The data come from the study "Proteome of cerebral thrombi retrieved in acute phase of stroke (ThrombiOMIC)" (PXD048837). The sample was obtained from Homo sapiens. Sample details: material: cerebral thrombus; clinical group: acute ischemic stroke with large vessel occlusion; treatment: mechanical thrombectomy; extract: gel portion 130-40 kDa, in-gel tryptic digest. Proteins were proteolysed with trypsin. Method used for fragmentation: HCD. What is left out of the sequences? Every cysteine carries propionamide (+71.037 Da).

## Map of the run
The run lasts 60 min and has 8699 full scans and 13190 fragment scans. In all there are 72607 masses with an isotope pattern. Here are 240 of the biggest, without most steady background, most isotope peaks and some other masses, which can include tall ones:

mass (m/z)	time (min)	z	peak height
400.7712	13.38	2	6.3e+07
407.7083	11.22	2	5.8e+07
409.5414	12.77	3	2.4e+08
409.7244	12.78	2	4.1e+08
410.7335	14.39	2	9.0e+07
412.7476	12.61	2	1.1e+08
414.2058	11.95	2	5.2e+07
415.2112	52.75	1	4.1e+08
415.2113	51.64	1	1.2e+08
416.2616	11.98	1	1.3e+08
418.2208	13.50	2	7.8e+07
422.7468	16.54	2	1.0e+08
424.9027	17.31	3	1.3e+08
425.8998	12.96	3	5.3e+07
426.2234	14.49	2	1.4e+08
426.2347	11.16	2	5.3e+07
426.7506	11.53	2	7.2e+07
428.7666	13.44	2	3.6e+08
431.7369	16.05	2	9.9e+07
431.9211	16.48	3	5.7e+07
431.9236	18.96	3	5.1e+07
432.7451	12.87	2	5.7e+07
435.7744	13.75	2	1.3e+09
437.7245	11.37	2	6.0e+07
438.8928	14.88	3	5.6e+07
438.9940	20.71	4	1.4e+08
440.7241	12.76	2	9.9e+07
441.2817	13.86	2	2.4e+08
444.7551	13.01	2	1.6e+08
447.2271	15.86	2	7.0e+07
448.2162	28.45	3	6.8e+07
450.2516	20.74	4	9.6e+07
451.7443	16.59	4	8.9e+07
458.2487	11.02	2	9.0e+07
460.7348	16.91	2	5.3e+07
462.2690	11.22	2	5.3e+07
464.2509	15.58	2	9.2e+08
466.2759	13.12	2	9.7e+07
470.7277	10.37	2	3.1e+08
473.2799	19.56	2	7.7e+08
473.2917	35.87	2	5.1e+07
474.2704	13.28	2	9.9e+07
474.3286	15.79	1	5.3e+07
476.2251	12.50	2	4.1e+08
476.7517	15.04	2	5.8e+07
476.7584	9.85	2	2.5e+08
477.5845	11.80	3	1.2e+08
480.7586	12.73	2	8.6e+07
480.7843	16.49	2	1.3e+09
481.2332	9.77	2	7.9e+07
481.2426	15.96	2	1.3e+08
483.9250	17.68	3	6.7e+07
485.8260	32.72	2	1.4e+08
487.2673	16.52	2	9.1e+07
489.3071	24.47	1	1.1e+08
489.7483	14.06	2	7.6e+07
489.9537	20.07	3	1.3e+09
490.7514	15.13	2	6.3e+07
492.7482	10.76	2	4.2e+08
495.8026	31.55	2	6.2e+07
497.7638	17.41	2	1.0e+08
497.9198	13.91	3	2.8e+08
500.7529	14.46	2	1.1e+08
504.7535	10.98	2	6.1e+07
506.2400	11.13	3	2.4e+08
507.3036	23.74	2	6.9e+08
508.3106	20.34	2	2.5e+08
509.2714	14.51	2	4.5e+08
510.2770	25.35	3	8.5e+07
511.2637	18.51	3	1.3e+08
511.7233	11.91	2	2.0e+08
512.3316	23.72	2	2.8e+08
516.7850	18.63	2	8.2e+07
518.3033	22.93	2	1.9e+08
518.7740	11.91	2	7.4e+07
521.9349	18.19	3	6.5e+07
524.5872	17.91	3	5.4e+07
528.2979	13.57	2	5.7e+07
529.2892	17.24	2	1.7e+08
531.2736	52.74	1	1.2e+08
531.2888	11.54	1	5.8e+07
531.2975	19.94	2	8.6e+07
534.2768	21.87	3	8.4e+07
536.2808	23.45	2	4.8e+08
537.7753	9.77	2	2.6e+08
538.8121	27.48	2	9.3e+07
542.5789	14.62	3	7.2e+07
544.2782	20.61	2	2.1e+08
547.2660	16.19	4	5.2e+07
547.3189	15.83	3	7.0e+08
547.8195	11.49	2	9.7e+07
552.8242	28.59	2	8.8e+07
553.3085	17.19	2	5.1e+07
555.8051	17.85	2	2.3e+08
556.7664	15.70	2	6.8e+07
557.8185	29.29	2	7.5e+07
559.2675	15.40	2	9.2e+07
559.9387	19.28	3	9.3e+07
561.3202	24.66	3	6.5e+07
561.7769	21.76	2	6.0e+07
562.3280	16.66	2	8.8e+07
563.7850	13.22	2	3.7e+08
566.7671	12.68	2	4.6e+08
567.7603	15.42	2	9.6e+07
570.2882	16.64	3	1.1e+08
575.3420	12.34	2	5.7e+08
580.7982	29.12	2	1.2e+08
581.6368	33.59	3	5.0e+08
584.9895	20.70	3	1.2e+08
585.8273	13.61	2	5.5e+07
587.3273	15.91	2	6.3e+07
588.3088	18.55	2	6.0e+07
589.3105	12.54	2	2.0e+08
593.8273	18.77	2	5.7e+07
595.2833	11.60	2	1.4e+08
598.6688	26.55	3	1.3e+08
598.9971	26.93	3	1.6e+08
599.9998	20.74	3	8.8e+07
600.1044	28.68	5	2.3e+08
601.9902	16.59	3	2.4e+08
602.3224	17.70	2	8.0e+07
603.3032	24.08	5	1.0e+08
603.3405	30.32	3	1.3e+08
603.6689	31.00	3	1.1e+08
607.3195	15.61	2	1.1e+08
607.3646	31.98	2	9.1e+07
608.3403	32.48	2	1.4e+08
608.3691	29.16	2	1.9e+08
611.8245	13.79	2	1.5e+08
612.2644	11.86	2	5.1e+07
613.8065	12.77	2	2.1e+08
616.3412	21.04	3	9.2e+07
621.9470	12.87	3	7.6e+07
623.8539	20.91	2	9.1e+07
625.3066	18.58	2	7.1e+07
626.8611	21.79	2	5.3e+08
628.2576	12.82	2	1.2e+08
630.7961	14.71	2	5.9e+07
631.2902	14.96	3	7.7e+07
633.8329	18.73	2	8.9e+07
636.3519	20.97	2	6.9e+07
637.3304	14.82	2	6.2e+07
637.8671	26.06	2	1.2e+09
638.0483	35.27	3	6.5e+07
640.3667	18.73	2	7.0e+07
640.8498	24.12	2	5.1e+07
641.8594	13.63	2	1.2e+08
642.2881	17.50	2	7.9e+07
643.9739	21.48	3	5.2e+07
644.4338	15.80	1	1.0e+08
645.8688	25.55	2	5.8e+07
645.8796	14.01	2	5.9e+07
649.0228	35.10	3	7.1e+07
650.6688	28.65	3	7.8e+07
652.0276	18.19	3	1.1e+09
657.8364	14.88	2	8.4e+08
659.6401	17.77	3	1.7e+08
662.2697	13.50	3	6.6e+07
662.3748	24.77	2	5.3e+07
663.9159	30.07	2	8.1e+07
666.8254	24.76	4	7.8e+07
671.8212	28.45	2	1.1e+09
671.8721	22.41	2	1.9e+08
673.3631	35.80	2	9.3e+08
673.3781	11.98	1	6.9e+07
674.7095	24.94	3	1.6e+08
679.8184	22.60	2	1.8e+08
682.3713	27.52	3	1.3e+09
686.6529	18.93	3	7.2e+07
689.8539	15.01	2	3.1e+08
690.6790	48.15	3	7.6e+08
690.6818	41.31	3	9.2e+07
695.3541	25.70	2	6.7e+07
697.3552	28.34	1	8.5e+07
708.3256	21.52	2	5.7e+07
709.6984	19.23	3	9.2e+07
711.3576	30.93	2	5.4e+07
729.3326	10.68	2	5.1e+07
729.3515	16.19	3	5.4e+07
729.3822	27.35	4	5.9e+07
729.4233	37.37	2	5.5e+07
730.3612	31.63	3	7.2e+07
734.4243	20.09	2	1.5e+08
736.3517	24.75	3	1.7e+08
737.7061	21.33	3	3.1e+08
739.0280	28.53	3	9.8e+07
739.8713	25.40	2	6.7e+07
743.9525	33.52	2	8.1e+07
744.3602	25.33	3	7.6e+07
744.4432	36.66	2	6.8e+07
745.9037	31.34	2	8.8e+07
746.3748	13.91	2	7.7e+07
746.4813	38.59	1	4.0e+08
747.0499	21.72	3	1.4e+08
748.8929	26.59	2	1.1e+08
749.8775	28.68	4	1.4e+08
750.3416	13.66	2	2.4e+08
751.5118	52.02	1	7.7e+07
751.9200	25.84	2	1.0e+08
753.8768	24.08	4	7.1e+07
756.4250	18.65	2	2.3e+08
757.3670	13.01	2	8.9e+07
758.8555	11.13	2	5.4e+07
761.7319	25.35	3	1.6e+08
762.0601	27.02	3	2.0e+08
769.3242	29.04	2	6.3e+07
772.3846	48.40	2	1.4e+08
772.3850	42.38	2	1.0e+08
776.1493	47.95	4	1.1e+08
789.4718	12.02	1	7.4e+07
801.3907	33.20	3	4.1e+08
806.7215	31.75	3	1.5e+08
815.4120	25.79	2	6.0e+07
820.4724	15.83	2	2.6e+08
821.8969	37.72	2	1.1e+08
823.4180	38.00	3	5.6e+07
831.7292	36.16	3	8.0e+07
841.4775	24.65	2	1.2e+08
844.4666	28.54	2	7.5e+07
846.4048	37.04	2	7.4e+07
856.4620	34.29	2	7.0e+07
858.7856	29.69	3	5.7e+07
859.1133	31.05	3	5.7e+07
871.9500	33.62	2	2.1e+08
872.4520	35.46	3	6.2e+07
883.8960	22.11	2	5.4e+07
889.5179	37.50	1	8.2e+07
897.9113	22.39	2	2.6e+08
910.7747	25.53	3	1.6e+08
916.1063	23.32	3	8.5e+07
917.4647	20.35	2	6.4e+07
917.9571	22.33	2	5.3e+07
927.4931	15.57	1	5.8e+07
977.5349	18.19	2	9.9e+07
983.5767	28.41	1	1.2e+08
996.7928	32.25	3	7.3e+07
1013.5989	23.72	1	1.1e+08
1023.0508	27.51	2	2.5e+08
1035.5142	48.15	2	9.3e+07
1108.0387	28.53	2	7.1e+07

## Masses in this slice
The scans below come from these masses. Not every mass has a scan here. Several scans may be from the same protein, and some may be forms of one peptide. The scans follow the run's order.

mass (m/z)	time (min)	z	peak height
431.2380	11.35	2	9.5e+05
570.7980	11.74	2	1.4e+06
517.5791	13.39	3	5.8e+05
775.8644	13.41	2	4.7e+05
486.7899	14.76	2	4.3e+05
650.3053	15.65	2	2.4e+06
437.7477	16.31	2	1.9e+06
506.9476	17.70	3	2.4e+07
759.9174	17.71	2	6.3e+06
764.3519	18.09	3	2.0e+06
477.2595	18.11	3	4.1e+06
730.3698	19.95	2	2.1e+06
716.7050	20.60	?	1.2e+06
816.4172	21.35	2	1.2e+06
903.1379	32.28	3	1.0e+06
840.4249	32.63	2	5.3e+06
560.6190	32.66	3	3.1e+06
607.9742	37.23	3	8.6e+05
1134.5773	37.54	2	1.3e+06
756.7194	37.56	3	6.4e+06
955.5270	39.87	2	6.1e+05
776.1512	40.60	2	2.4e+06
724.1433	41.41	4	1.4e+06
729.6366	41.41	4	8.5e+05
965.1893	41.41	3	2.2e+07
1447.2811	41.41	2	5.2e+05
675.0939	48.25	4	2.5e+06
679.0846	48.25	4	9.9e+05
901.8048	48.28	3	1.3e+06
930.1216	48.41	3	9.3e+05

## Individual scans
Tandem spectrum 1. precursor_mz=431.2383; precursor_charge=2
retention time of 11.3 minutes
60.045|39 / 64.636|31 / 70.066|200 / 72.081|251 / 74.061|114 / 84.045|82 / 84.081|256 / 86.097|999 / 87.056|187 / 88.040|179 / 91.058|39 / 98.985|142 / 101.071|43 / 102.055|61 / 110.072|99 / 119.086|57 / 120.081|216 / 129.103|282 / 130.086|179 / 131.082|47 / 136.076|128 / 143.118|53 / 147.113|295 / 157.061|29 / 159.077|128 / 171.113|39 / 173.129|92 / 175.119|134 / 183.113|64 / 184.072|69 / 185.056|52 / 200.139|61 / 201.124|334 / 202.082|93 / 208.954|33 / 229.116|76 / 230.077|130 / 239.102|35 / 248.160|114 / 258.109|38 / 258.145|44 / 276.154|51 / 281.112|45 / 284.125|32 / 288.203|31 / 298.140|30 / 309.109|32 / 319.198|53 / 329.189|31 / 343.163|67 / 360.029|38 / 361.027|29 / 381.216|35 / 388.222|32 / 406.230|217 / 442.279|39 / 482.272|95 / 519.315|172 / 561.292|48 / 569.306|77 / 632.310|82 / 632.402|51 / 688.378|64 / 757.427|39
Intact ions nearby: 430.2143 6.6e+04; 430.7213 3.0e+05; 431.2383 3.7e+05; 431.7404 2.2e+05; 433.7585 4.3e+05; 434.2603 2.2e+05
Possible sequences:
#1 NDLISATK (85%)
#2 NDLLSATK (10%)
Mass alone cannot separate the I and L versions.
Protein: Inter-alpha-trypsin inhibitor heavy chain H2 (ITIH2, P19823) (or a close relative)
Fragments explained for the first candidate:
86.097,immonium L/I
147.113,y1
129.103,y1-H2O
84.081,immonium K-NH3
406.230,y4
87.056,a1
88.040,immonium D
130.086,y1-NH3
519.315,y5
230.077,b2
74.061,immonium T
248.160,y2
202.082,a2
343.163,b3
319.198,y3
632.402,y6
60.045,immonium S
388.222,y4-H2O

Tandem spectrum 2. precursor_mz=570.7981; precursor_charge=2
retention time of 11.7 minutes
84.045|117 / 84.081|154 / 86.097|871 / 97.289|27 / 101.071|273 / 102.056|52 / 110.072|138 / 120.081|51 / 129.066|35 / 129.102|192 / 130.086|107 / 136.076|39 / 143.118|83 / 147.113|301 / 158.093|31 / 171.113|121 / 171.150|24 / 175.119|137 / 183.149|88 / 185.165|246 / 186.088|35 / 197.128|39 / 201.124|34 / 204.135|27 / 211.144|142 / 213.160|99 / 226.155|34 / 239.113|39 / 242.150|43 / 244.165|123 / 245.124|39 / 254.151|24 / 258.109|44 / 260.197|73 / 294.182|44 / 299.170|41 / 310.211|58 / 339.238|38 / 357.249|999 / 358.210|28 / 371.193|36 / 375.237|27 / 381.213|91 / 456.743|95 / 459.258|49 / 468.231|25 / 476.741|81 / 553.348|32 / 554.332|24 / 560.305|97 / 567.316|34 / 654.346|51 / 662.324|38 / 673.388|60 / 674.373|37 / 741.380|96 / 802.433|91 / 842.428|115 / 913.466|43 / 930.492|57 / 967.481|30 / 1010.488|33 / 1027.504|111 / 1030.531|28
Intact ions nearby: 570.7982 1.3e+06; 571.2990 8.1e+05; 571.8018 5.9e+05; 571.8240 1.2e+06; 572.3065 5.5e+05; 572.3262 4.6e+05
Possible sequences:
#1 IGQTSSSVSFK (99%)
Protein: Integrin alpha-2 (ITGA2, P17301)
Peaks accounted for:
86.097,immonium L/I
147.113,y1
101.071,immonium Q
129.102,y1-H2O
84.081,immonium K-NH3
171.113,b2
84.045,immonium Q-NH3
842.428,y8
1027.504,y10
130.086,y1-NH3
741.380,y7
381.213,y3
143.118,a2
476.741,y9-H2O^2+
120.081,immonium F
654.346,y6
294.182,y2
299.170,b3
371.193,y7^2+
567.316,y5
1010.488,y10-NH3

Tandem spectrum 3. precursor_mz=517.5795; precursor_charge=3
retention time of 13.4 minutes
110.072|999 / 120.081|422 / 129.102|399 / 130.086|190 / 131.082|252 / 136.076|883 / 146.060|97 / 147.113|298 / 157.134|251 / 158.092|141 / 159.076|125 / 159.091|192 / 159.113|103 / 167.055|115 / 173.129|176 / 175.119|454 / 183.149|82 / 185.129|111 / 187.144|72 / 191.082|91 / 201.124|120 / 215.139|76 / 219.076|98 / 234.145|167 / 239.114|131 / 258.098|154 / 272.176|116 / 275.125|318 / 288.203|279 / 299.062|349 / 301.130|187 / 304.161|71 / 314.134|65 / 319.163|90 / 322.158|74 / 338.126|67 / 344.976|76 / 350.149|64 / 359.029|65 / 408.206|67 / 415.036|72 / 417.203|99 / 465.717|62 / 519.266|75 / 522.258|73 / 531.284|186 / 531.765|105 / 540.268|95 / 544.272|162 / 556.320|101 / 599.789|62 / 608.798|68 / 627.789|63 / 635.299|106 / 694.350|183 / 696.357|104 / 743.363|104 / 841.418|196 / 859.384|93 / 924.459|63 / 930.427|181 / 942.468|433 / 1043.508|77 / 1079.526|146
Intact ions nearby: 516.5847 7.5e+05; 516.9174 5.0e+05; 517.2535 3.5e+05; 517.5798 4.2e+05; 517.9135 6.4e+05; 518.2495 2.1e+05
Possible sequences:
#1 SAYWIASHTTEER (99%)
Protein: Complement C4-A (C4A, P0C0L4) (or a close relative)
Peaks accounted for:
110.072,immonium H
136.076,immonium Y
175.119,y1
131.082,a2
159.091,immonium W
930.427,y8
158.092,y1-NH3
159.076,b2
635.299,y5
859.384,y7
1043.508,y9
522.258,y9^2+
304.161,y2
465.717,y8^2+

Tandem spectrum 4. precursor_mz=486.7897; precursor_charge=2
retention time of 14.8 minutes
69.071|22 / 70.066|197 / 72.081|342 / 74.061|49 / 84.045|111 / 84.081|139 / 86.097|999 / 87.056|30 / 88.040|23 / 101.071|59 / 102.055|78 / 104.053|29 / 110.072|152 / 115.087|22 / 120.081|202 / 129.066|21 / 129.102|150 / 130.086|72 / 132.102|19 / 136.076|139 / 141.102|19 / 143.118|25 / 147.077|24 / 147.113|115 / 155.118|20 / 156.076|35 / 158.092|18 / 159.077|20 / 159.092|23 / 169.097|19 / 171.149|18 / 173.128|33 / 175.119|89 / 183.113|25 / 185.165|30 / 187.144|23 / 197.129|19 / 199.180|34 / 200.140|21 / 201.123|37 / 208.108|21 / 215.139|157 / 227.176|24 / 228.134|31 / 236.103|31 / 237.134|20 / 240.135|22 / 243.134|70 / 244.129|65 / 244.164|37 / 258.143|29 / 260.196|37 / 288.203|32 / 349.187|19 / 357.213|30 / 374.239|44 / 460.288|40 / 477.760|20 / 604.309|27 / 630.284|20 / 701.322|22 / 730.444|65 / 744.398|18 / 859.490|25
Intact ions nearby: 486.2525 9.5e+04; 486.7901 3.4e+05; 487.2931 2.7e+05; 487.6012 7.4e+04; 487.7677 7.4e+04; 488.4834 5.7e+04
Possible sequences:
#1 IESGVINLK (90%)
Protein: ATP synthase F(1) complex subunit beta, mitochondrial (ATP5F1B, P06576)
Peaks accounted for:
86.097,immonium L/I
72.081,immonium V
215.139,a2
129.102,y1-H2O
84.081,immonium K-NH3
147.113,y1
84.045,immonium E-H2O
102.055,immonium E
130.086,y1-NH3
243.134,b2
244.129,internal SGV
730.444,y7
374.239,y3
244.164,y4^2+
260.196,y2
228.134,internal IN
87.056,immonium N
357.213,y3-NH3
859.490,y8
200.140,internal IN-CO

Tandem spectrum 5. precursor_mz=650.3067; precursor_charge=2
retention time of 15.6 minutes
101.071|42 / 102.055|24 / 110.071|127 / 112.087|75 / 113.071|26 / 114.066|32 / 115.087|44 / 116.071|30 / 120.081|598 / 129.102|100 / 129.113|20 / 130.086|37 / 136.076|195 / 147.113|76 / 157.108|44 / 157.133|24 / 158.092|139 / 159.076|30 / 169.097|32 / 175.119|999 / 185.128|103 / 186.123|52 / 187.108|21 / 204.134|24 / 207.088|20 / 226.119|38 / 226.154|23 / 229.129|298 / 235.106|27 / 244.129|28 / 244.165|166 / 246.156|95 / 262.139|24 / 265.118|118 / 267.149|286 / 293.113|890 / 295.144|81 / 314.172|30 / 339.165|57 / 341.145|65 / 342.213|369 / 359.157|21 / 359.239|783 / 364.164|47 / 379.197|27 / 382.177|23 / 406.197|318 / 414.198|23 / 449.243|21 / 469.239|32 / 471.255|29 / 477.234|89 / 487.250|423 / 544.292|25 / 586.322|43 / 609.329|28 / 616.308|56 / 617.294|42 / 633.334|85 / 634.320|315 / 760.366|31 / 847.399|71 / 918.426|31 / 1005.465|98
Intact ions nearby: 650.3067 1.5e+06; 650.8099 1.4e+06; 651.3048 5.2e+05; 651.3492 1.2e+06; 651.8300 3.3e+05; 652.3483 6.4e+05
Possible sequences:
#1 FFSASCVPGADK (99%)
Protein: Lactotransferrin (LTF, P02788)
Peaks accounted for:
120.081,immonium F
487.250,y5
267.149,a2
129.102,y1-H2O
1005.465,y10
295.144,b2
147.113,y1
847.399,y8
341.145,internal PGAD
364.164,b3-H2O
586.322,y6
226.119,internal PGA
130.086,y1-NH3
469.239,y5-H2O
918.426,y9
760.366,y7
244.129,y2-H2O
262.139,y2
382.177,b3

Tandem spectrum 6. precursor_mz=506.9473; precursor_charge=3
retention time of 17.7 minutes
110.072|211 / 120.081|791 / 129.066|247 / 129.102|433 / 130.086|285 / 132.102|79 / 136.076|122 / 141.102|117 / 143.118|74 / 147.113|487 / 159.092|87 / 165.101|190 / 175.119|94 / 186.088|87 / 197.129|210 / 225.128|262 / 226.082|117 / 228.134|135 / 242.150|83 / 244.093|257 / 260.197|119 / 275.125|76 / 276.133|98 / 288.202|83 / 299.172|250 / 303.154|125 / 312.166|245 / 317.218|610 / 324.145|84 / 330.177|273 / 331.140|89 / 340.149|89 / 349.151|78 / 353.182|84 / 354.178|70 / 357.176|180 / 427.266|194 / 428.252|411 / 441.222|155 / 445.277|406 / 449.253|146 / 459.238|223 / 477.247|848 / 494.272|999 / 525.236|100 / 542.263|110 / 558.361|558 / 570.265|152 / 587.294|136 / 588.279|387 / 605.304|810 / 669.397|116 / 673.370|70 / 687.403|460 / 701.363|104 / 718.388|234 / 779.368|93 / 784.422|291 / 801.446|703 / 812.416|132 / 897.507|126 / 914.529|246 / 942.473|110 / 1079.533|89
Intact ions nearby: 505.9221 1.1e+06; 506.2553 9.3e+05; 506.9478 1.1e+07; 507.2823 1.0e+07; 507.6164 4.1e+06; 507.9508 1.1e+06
Possible sequences:
#1 KGGSFQLNELQGLK (99%)
Protein: Lactotransferrin (LTF, P02788)
Peaks accounted for:
477.247,b5
605.304,b6
120.081,immonium F
801.446,y7
317.218,y3
558.361,y5
147.113,y1
687.403,y6
129.102,y1-H2O
428.252,y4-NH3
445.277,y4
588.279,b6-NH3
784.422,y7-NH3
130.086,y1-NH3
330.177,b4
244.093,internal NE
299.172,internal LQG
914.529,y8
312.166,b4-H2O
718.388,b7
459.238,b5-H2O
427.266,y4-H2O
357.176,internal LNE
449.253,y8-NH3^2+
587.294,b6-H2O
228.134,internal LN
897.507,y8-NH3
303.154,b6^2+
260.197,y2
226.082,internal NE-H2O
669.397,y6-H2O
701.363,b7-NH3
276.133,internal FQ
186.088,internal QG
242.150,internal QL
349.151,internal GGSF

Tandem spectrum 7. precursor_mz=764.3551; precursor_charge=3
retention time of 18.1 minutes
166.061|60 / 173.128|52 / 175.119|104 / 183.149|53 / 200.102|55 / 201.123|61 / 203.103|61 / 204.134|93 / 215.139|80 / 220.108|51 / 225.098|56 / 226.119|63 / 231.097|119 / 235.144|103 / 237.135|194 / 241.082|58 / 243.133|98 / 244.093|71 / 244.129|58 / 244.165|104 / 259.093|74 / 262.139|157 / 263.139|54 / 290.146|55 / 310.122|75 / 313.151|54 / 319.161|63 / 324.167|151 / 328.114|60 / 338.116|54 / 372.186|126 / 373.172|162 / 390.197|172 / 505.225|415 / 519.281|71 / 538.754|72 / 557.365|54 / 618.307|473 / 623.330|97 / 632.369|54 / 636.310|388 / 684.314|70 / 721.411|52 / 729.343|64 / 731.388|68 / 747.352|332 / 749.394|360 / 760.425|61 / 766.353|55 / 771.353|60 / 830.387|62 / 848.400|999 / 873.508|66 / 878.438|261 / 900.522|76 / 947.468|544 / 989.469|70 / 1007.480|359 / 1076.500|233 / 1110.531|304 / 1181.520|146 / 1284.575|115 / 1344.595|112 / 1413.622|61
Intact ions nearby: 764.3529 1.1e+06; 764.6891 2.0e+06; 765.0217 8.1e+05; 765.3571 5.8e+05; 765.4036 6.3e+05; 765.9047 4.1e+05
Possible sequences:
#1 VHSPSGALEECYVTEIDQDK (99%)
Protein: Filamin-A (FLNA, P21333)
Peaks accounted for:
848.400,y7
947.468,y8
618.307,y5
505.225,y4
636.310,b7
749.394,b8
1007.480,b10
747.352,y6
1110.531,y9
878.438,b9
237.135,b2
390.197,y3
373.172,y3-NH3
262.139,y2
324.167,b3
1181.520,b11
372.186,y3-H2O
231.097,internal TE
1284.575,y10
1344.595,b12
235.144,internal YV-CO
243.133,internal LE
215.139,internal LE-CO
310.122,internal CY-CO
259.093,internal EE
244.093,internal DQ
989.469,b10-H2O
731.388,b8-H2O
729.343,y6-H2O
830.387,y7-H2O
201.123,internal VT
203.103,internal TE-CO
1413.622,y11
244.129,y2-H2O
241.082,internal EE-H2O
225.098,internal HS
338.116,internal CY
313.151,internal PSGA
263.139,internal YV
173.128,internal VT-CO

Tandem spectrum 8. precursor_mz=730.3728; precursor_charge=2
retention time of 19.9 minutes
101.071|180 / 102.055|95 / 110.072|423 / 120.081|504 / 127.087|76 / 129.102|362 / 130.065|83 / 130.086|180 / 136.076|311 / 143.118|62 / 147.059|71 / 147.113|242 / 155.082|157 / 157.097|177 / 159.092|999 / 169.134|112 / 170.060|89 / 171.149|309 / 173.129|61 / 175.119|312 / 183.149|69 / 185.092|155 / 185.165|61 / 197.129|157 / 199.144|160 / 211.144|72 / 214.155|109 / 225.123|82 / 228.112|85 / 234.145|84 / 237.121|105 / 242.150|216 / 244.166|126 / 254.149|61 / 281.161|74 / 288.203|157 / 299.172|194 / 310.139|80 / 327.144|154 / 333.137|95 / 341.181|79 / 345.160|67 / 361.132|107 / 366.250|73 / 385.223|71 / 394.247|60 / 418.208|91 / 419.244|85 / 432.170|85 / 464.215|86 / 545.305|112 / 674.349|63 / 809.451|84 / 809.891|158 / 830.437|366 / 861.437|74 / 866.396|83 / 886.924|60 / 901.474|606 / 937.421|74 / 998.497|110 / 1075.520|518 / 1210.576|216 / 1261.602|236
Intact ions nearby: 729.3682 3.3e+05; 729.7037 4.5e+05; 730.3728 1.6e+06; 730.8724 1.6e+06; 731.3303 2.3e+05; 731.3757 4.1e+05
Possible sequences:
#1 VVWCAVGEQELR (99%)
Protein: Lactotransferrin (LTF, P02788)
Peaks accounted for:
159.092,immonium W
901.474,y8
1075.520,y9
830.437,y7
175.119,y1
171.149,a2
1261.602,y10
101.071,immonium Q
199.144,b2
288.203,y2
545.305,y4
102.055,immonium E
432.170,internal WCA
385.223,b3
345.160,internal CAV
674.349,y5

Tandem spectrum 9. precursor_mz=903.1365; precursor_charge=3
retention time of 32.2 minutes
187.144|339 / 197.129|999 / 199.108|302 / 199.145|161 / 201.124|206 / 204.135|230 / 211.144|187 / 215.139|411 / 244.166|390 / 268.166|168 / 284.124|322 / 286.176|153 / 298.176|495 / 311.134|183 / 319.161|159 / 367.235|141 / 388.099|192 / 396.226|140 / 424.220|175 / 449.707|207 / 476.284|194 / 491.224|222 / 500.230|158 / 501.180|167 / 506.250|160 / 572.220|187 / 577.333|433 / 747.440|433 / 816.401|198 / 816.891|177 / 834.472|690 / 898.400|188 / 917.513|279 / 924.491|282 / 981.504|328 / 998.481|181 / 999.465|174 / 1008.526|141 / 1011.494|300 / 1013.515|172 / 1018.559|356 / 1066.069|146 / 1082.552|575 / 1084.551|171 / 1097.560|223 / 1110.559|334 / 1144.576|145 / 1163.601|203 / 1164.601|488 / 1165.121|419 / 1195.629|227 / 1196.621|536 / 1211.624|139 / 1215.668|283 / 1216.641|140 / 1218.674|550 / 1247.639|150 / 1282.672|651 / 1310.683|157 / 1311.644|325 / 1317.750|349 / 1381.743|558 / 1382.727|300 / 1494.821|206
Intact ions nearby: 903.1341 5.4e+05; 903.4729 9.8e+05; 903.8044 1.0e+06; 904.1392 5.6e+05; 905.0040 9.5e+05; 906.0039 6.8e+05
Possible sequences:
#1 LTTPTYGDLNHLVSLTM[Oxidation]SGITTSLR (99%)
Protein: Tubulin beta-1 chain (TUBB1, Q9H4B7)
Peaks accounted for:
197.129,b2-H2O
834.472,y8
1282.672,y12
1082.552,y10
1381.743,y13
1218.674,y12-CH4SO
1196.621,y22^2+
298.176,b3-H2O
577.333,y5
747.440,y7
215.139,b2
1018.559,y10-CH4SO
187.144,a2
981.504,y9
917.513,y9-CH4SO
1195.629,y11
1097.560,y20^2+
1494.821,y14
476.284,y4

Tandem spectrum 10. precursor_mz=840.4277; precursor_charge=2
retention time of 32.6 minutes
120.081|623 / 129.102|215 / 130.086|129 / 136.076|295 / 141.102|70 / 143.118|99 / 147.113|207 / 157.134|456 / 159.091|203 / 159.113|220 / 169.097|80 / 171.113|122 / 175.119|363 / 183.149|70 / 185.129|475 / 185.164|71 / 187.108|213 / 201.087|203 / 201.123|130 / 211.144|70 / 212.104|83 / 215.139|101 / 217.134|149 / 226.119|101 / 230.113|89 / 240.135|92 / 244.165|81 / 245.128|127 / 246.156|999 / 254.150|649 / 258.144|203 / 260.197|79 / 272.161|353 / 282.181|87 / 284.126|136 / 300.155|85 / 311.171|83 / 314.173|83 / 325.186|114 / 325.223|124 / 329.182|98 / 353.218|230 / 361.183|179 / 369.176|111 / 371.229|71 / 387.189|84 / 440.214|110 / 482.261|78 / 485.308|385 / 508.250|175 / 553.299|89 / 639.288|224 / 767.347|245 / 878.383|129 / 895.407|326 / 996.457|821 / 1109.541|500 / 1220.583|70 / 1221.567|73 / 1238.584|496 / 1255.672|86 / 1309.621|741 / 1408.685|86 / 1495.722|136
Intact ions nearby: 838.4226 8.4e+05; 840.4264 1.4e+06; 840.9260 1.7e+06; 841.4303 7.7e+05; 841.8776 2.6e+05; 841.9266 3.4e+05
Possible sequences:
#1 ALSVAELTQQMFDAR (99%)
Protein: Tubulin beta-1 chain (TUBB1, Q9H4B7)
Peaks accounted for:
246.156,y2
996.457,y8
1309.621,y11
254.150,b3-H2O
120.081,immonium F
1109.541,y9
1238.584,y10
185.129,b2
157.134,a2
175.119,y1
272.161,b3
895.407,y7
767.347,y6
353.218,b4-H2O
639.288,y5
159.113,internal SV-CO
187.108,internal SV
201.087,internal AE
258.144,internal SVA
361.183,y3
508.250,y4
1495.722,y13
201.123,internal LS
878.383,y7-NH3
171.113,internal VA
215.139,internal LT
143.118,internal VA-CO
240.135,internal SVA-H2O
230.113,internal TQ
553.299,b6-H2O
1408.685,y12
300.155,internal VAE
387.189,internal SVAE
314.173,internal AEL
212.104,internal TQ-H2O
244.165,a3
169.097,internal SV-H2O
1221.567,y10-NH3
371.229,b4
1220.583,y10-H2O

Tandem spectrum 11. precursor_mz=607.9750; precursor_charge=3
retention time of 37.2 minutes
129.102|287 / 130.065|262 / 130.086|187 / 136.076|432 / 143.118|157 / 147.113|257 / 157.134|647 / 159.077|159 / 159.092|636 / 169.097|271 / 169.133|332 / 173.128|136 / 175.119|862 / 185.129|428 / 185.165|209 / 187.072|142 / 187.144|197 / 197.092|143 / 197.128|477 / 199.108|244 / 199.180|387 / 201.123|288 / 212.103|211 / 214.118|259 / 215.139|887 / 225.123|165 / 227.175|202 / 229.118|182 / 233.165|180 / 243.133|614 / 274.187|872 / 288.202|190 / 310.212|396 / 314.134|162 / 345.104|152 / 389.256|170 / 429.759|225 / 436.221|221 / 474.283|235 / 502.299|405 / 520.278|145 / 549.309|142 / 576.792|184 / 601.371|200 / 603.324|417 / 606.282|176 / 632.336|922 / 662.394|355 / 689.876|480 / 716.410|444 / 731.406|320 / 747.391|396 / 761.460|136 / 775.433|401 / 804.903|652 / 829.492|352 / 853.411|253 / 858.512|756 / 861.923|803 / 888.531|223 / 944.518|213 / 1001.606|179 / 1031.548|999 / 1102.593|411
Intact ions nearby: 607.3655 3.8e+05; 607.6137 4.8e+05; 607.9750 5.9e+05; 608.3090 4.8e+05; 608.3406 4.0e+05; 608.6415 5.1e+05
Possible sequences: no confident match

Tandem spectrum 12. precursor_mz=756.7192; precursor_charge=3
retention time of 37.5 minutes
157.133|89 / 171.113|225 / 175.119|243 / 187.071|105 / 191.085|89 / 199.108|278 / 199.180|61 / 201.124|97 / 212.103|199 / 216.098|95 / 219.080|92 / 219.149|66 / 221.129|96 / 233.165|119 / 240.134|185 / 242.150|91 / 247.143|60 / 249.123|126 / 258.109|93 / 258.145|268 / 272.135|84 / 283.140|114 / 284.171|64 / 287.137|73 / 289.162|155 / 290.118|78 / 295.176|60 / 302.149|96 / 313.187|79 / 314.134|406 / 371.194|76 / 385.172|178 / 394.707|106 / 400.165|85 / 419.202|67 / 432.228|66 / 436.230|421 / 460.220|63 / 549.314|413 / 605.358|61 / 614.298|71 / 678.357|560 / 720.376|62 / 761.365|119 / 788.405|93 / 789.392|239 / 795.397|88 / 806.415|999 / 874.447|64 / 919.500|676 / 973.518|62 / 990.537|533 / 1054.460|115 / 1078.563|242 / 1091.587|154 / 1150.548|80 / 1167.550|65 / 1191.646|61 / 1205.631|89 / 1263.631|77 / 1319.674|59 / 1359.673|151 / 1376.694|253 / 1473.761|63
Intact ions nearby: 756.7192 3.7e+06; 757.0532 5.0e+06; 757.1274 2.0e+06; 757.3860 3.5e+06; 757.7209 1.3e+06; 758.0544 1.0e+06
Possible sequences:
#1 GLSMAATFIGNNTAIQEIFNR (99%)
Protein: Tubulin beta-1 chain (TUBB1, Q9H4B7)
Peaks accounted for:
806.415,y6
919.500,y7
678.357,y5
990.537,y8
436.230,y3
549.314,y4
258.145,b3
1376.694,y12
175.119,y1
789.392,y6-NH3
171.113,b2
240.134,b3-H2O
289.162,y2
1091.587,y9
1359.673,y12-NH3
249.123,internal TF
761.365,b8-H2O
394.707,y6-H2O^2+
201.124,internal LS
221.129,internal TF-CO
216.098,internal NT
788.405,y6-H2O
258.109,internal QE
219.080,internal SM
242.150,internal IQ
1205.631,y10
191.085,internal SM-CO
272.135,y2-NH3
313.187,internal AIQ
290.118,internal SMA
371.194,internal IQE
287.137,internal NTA
614.298,b7-H2O
419.202,y3-NH3
432.228,a5
874.447,b9-H2O
460.220,b5
973.518,y8-NH3
1319.674,y11

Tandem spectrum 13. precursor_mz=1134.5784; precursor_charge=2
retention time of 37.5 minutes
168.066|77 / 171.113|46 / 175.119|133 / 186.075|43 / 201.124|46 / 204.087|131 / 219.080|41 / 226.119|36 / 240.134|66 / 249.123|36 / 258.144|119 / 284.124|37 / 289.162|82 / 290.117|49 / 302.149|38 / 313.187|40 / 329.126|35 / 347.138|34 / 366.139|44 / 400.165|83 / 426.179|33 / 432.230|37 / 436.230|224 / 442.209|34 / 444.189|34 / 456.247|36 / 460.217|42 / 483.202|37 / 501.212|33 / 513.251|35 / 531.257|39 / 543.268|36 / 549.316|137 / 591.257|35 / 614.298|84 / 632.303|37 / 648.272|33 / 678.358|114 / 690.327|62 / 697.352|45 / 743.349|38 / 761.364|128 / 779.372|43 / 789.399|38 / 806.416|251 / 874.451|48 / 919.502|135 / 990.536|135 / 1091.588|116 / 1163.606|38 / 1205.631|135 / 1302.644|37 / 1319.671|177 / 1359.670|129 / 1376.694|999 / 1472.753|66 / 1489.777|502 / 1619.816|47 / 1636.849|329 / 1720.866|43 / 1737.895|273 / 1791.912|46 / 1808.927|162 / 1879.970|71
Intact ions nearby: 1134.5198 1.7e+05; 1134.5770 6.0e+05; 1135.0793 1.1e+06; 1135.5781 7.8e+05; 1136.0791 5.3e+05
Same neutral mass as scan 12, in a different charge state and at about the same time. Shared peaks include scan 12's y5, y6, y7, y8, y9, y10, y11 and y12.
Possible sequences:
#1 GLSMAATFIGNNTAIQEIFNR (99%)
Protein: Tubulin beta-1 chain (TUBB1, Q9H4B7)
Peaks accounted for:
1376.694,y12
1489.777,y13
1636.849,y14
1737.895,y15
806.416,y6
436.230,y3
1319.671,y11
1808.927,y16
549.316,y4
919.502,y7
990.536,y8
1205.631,y10
175.119,y1
1359.670,y12-NH3
761.364,b8-H2O
258.144,b3
1091.588,y9
678.358,y5
614.298,b7-H2O
289.162,y2
1879.970,y17
240.134,b3-H2O
1472.753,y13-NH3
290.117,internal SMA
874.451,b9-H2O
1619.816,y14-NH3
1791.912,y16-NH3
171.113,b2
201.124,internal LS
779.372,b8
1720.866,y15-NH3
460.217,b5
219.080,internal SM
313.187,internal AIQ
531.257,b6
632.303,b7
1302.644,y11-NH3
432.230,a5
249.123,internal TF
513.251,b6-H2O
442.209,b5-H2O

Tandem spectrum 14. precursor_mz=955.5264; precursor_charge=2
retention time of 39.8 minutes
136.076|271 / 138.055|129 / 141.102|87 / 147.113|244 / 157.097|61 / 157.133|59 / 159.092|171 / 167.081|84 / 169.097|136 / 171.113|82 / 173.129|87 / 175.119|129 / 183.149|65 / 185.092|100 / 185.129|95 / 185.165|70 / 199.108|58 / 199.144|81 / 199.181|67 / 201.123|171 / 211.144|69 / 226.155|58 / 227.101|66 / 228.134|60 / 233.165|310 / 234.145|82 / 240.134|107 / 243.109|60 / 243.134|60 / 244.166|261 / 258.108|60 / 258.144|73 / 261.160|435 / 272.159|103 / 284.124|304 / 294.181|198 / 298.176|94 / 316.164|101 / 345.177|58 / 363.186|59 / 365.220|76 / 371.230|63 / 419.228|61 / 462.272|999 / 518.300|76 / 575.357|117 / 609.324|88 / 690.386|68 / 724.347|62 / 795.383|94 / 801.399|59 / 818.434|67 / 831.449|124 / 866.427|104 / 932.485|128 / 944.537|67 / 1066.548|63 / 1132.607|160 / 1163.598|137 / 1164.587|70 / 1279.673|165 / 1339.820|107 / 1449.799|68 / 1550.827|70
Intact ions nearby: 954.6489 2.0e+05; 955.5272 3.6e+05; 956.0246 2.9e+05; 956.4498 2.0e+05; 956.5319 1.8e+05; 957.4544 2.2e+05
Possible sequences:
#1 LFVTGLFSLNQDIPAFK (99%)
Protein: Exportin-1 (XPO1, O14980)
Peaks accounted for:
462.272,y4
261.160,b2
233.165,a2
147.113,y1
294.181,y2
201.123,internal VT
1279.673,y11
1132.607,y10
169.097,internal PA
932.485,y8
575.357,y5
240.134,internal VTG-H2O
272.159,internal TGL
316.164,internal PAF
141.102,internal PA-CO
173.129,internal VT-CO
171.113,internal GL
365.220,y3
518.300,b5
258.144,internal VTG
1550.827,y14
211.144,internal IP
690.386,y6
1449.799,y13
818.434,y7
183.149,internal IP-CO
371.230,internal VTGL
419.228,internal TGLF
243.109,internal NQ
228.134,internal LN

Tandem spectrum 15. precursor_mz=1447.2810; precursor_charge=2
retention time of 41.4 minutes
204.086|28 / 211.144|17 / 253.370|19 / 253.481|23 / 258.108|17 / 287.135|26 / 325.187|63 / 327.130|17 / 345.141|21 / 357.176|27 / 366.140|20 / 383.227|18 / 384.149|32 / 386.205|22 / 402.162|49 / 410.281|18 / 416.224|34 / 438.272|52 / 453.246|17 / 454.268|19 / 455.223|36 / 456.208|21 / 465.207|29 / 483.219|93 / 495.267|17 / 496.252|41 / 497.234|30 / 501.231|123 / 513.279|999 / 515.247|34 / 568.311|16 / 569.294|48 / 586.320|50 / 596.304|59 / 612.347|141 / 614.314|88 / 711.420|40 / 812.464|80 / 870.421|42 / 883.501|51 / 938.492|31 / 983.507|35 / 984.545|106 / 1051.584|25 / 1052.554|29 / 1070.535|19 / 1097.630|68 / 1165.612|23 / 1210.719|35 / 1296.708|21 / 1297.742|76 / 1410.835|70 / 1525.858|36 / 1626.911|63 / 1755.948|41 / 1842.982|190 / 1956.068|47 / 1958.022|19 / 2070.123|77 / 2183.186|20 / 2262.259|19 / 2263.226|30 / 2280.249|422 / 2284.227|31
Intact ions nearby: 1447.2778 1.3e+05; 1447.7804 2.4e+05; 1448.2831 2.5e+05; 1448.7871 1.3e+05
Possible sequences:
#1 VGSAADIPINISETDLSLLTATVVPPSGR (99%)
Protein: Filamin-A (FLNA, P21333)
Peaks accounted for:
513.279,y5
2280.249,y22
1842.982,y18
612.347,y6
501.231,b6
984.545,y10
483.219,b6-H2O
614.314,b7
812.464,y8
2070.123,y20
1297.742,y13
1410.835,y14
1097.630,y11
325.187,internal PIN
1626.911,y16
596.304,b7-H2O
438.272,internal IPIN
883.501,y9
586.320,a7
1956.068,y19
1755.948,y17
496.252,y5-NH3
711.420,y7
1525.858,y15
1210.719,y12
416.224,y4
938.492,b10
2263.226,y22-NH3
287.135,internal GSAA
1051.584,b11
386.205,b5
345.141,internal SAAD
2262.259,y22-H2O
495.267,y5-H2O
211.144,internal IP
258.108,internal AAD

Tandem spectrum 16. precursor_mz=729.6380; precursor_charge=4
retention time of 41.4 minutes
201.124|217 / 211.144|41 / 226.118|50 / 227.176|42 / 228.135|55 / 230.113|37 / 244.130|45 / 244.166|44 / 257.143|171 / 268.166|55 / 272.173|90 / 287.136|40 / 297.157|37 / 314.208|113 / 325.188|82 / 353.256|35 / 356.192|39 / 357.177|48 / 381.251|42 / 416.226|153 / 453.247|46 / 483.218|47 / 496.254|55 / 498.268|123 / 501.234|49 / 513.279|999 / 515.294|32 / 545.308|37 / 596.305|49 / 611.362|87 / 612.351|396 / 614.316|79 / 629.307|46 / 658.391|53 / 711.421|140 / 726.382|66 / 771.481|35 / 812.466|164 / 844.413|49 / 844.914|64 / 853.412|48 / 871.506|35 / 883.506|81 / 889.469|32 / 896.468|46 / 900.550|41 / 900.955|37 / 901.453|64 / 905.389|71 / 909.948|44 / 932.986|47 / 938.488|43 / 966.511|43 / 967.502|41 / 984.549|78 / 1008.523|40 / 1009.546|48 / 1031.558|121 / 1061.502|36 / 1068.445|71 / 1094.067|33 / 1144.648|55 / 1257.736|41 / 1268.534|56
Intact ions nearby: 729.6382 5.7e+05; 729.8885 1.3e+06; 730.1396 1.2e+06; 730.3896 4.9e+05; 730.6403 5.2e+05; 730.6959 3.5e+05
Possible sequences:
#1 VGSAADIPINISETDLSLLTATVVPPSGR with a sodium ion in place of a proton (+21.982 Da) (unlocalised) (40%)
Protein: Filamin-A (FLNA, P21333), if the peptide is right
Peaks accounted for:
513.279,y5
612.351,y6
201.124,internal IS
257.143,y5^2+
812.466,y8
416.226,y4
711.421,y7
314.208,internal LSL
325.188,internal PIN
883.506,y9
614.316,b7
984.549,y10
228.135,internal IN
496.254,y5-NH3
226.118,b3-H2O
501.234,b6
596.305,b7-H2O
483.218,b6-H2O
932.986,y18^2+
244.130,b3
938.488,b10
227.176,internal LL
211.144,internal IP
287.136,internal GSAA
297.157,b4-H2O
230.113,internal SAA
889.469,y17^2+

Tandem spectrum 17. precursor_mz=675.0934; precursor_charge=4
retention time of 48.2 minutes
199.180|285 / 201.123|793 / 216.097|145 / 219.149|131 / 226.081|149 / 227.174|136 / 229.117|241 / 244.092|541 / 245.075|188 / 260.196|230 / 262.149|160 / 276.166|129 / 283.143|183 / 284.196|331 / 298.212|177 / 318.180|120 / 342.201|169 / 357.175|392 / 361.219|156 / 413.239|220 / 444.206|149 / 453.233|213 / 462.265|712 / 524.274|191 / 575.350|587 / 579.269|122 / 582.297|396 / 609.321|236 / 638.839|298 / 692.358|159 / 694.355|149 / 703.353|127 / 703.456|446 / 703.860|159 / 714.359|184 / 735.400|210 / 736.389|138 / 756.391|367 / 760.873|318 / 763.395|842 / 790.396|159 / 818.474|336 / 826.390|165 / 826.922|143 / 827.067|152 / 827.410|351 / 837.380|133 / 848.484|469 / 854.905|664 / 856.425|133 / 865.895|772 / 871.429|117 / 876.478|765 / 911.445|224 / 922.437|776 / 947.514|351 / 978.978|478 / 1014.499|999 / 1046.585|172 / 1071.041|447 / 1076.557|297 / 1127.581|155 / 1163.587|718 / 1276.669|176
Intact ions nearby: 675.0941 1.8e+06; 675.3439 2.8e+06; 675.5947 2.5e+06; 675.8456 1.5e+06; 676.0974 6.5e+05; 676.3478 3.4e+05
Possible sequences: unassigned

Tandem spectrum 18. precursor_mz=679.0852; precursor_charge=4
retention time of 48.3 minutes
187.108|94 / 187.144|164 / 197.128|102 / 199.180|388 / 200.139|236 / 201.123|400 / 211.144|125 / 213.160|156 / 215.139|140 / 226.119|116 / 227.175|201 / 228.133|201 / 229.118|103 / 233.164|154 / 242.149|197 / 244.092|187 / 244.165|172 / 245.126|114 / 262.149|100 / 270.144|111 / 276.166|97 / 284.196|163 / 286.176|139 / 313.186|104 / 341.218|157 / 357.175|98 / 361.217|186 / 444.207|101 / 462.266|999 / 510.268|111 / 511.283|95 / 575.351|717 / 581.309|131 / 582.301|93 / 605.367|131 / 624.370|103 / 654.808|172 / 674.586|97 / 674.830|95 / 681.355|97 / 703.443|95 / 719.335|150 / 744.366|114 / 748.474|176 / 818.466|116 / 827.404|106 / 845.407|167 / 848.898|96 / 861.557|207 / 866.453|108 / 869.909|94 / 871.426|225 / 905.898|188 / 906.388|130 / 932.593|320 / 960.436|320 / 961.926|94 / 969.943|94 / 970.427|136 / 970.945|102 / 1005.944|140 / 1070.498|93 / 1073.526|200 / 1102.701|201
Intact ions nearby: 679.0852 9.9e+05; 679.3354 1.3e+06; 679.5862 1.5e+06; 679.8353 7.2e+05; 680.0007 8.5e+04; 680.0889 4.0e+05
Possible sequences:
#1 SLQDIIAILGMDELSEEDKLTVSR plus a calcium ion in place of two protons (+37.947 Da), site not determined (40%)
Protein: ATP synthase F(1) complex subunit beta, mitochondrial (ATP5F1B, P06576), if the peptide is right
Peaks accounted for:
462.266,y4
575.351,y5
201.123,b2
361.217,y3
284.196,internal ILG
818.466,y7
245.126,y2-NH3
444.207,b4
262.149,y2
357.175,internal LQD
674.586,prec-H2O^4+
674.830,prec-NH3^4+
703.443,y6
582.301,y10^2+
1070.498,y19-NH3^2+

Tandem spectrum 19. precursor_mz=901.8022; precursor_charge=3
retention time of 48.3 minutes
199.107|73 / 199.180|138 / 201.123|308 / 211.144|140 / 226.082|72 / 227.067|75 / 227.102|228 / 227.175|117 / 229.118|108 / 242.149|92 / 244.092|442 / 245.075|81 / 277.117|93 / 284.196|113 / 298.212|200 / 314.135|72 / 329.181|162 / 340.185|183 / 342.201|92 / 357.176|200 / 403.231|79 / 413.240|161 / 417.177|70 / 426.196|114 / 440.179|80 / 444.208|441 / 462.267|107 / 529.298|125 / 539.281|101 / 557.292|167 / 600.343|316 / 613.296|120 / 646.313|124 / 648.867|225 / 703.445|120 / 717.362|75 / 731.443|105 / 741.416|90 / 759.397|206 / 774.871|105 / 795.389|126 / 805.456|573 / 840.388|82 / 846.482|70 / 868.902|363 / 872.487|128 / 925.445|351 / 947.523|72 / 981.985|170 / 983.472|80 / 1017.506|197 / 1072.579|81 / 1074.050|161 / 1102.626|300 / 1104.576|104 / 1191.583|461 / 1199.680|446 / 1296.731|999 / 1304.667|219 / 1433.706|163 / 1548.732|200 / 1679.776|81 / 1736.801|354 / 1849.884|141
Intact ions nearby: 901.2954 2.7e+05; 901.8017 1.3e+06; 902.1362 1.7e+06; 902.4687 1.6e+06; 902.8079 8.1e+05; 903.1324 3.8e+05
Possible sequences:
#1 SLQDIIAILGMDELS[Formyl]EEDKLTVSR (85%)
Protein: ATP synthase F(1) complex subunit beta, mitochondrial (ATP5F1B, P06576)
Peaks accounted for:
1191.583,y10
244.092,internal QD
444.208,b4
868.902,y15^2+
1736.801,y15
925.445,y16^2+
201.123,b2
1304.667,y11
298.212,internal IIA
1548.732,y13
357.176,internal LQD
1017.506,y18^2+
981.985,y17^2+
557.292,b5
1433.706,y12
329.181,b3
1074.050,y19^2+
413.240,internal DIIA
1849.884,y16
199.180,internal II-CO
529.298,a5
703.445,y6
227.175,internal II
426.196,b4-H2O
284.196,internal ILG
229.118,internal DI
462.267,y4
774.871,y13^2+
539.281,b5-H2O
342.201,internal DII
242.149,internal LQ
741.416,b7
840.388,y14^2+
245.075,internal DE
1679.776,y14
717.362,y12^2+
227.067,internal DE-H2O
417.177,internal LGMD

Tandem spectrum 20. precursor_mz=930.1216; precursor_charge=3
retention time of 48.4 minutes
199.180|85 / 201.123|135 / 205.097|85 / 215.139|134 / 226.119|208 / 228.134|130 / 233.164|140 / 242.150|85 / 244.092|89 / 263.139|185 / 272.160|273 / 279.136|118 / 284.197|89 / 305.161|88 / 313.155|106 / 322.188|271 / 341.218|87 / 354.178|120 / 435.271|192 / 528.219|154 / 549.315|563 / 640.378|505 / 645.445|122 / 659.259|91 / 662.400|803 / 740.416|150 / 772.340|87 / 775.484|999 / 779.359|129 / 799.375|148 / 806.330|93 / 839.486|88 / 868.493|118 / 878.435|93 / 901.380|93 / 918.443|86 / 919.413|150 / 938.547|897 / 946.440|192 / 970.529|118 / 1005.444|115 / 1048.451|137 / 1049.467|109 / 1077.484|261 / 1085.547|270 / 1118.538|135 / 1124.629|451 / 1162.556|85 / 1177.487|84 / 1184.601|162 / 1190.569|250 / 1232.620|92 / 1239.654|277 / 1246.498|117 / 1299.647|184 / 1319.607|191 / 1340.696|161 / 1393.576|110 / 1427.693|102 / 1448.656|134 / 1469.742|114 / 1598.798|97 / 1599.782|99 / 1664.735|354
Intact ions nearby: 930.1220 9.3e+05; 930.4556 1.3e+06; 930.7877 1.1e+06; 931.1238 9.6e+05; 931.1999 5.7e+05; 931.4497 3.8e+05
Possible sequences:
#1 SAIFGGEHFMLEETDWYLLNLFR (98%)
Protein: Prenylcysteine oxidase 1-like (PCYOX1L, Q8NBM8)
Peaks accounted for:
775.484,y6
938.547,y7
662.400,y5
549.315,y4
1124.629,y8
1664.735,b15
1239.654,y9
272.160,b3
322.188,y2
1077.484,b10
1190.569,b11
435.271,y3
946.440,b9
1319.607,b12
1340.696,y10
799.375,b8
1448.656,b13
228.134,internal LN
1469.742,y11
1598.798,y12
244.092,internal GGE
305.161,y2-NH3
341.218,internal LLN
918.443,a9
Likely interfering peptide: FGVEQDVDMVFASFIR, charge 2, m/z 930.45; its peaks: b2 205.097, y6 740.416, y9 1085.547, y11 1299.647, y12 1427.693

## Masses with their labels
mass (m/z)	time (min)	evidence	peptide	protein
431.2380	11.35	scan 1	NDLISATK	ITIH2 (or a close relative)
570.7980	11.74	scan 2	IGQTSSSVSFK	ITGA2
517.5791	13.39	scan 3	SAYWIASHTTEER	C4A (or a close relative)
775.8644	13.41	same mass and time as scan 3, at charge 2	SAYWIASHTTEER	C4A (or a close relative)
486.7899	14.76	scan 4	IESGVINLK	ATP5F1B
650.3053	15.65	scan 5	FFSASCVPGADK	LTF
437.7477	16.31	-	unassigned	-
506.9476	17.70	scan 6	KGGSFQLNELQGLK	LTF
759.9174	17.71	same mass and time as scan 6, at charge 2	KGGSFQLNELQGLK	LTF
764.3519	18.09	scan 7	VHSPSGALEECYVTEIDQDK	FLNA
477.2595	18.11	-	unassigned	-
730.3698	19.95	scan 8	VVWCAVGEQELR	LTF
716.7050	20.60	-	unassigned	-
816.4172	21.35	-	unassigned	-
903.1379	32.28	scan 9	LTTPTYGDLNHLVSLTM[Oxidation]SGITTSLR	TUBB1
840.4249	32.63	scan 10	ALSVAELTQQMFDAR	TUBB1
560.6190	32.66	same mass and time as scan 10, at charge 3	ALSVAELTQQMFDAR	TUBB1
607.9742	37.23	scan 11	unassigned	-
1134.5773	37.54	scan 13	GLSMAATFIGNNTAIQEIFNR	TUBB1
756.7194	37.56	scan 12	GLSMAATFIGNNTAIQEIFNR	TUBB1
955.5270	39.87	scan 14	LFVTGLFSLNQDIPAFK	XPO1
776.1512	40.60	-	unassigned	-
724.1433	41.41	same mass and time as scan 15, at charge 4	VGSAADIPINISETDLSLLTATVVPPSGR	FLNA
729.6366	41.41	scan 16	VGSAADIPINISETDLSLLTATVVPPSGR with a sodium ion in place of a proton (+21.982 Da) (unlocalised) (only a guess)	FLNA, if the peptide is right
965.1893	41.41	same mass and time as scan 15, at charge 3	VGSAADIPINISETDLSLLTATVVPPSGR	FLNA
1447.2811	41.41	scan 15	VGSAADIPINISETDLSLLTATVVPPSGR	FLNA
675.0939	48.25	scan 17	unassigned	-
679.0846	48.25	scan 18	SLQDIIAILGMDELSEEDKLTVSR, carrying a calcium ion in place of two protons (+37.947 Da) at an undetermined site (only a guess)	ATP5F1B, if the peptide is right
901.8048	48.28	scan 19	SLQDIIAILGMDELS[Formyl]EEDKLTVSR	ATP5F1B
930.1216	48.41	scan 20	SAIFGGEHFMLEETDWYLLNLFR	PCYOX1L

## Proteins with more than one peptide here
- Scans 4 and 19: 2 peptides of ATP synthase F(1) complex subunit beta, mitochondrial (ATP5F1B, P06576). These scans cover residues 251-259 and 433-456 of its 529 residues. Scan 18 may belong here too.
- Scans 5, 6 and 8: 3 peptides of Lactotransferrin (LTF, P02788). These scans cover residues 119-132, 171-182 and 364-375 of its 710 residues.
- Scans 7 and 15: 2 peptides of Filamin-A (FLNA, P21333). These scans cover residues 1965-1993 and 2368-2387 of its 2647 residues. Scan 16 may belong here too.
- Scans 9, 10, 12 and 13: 3 peptides of Tubulin beta-1 chain (TUBB1, Q9H4B7). These scans cover residues 217-241, 283-297 and 360-380 of its 451 residues.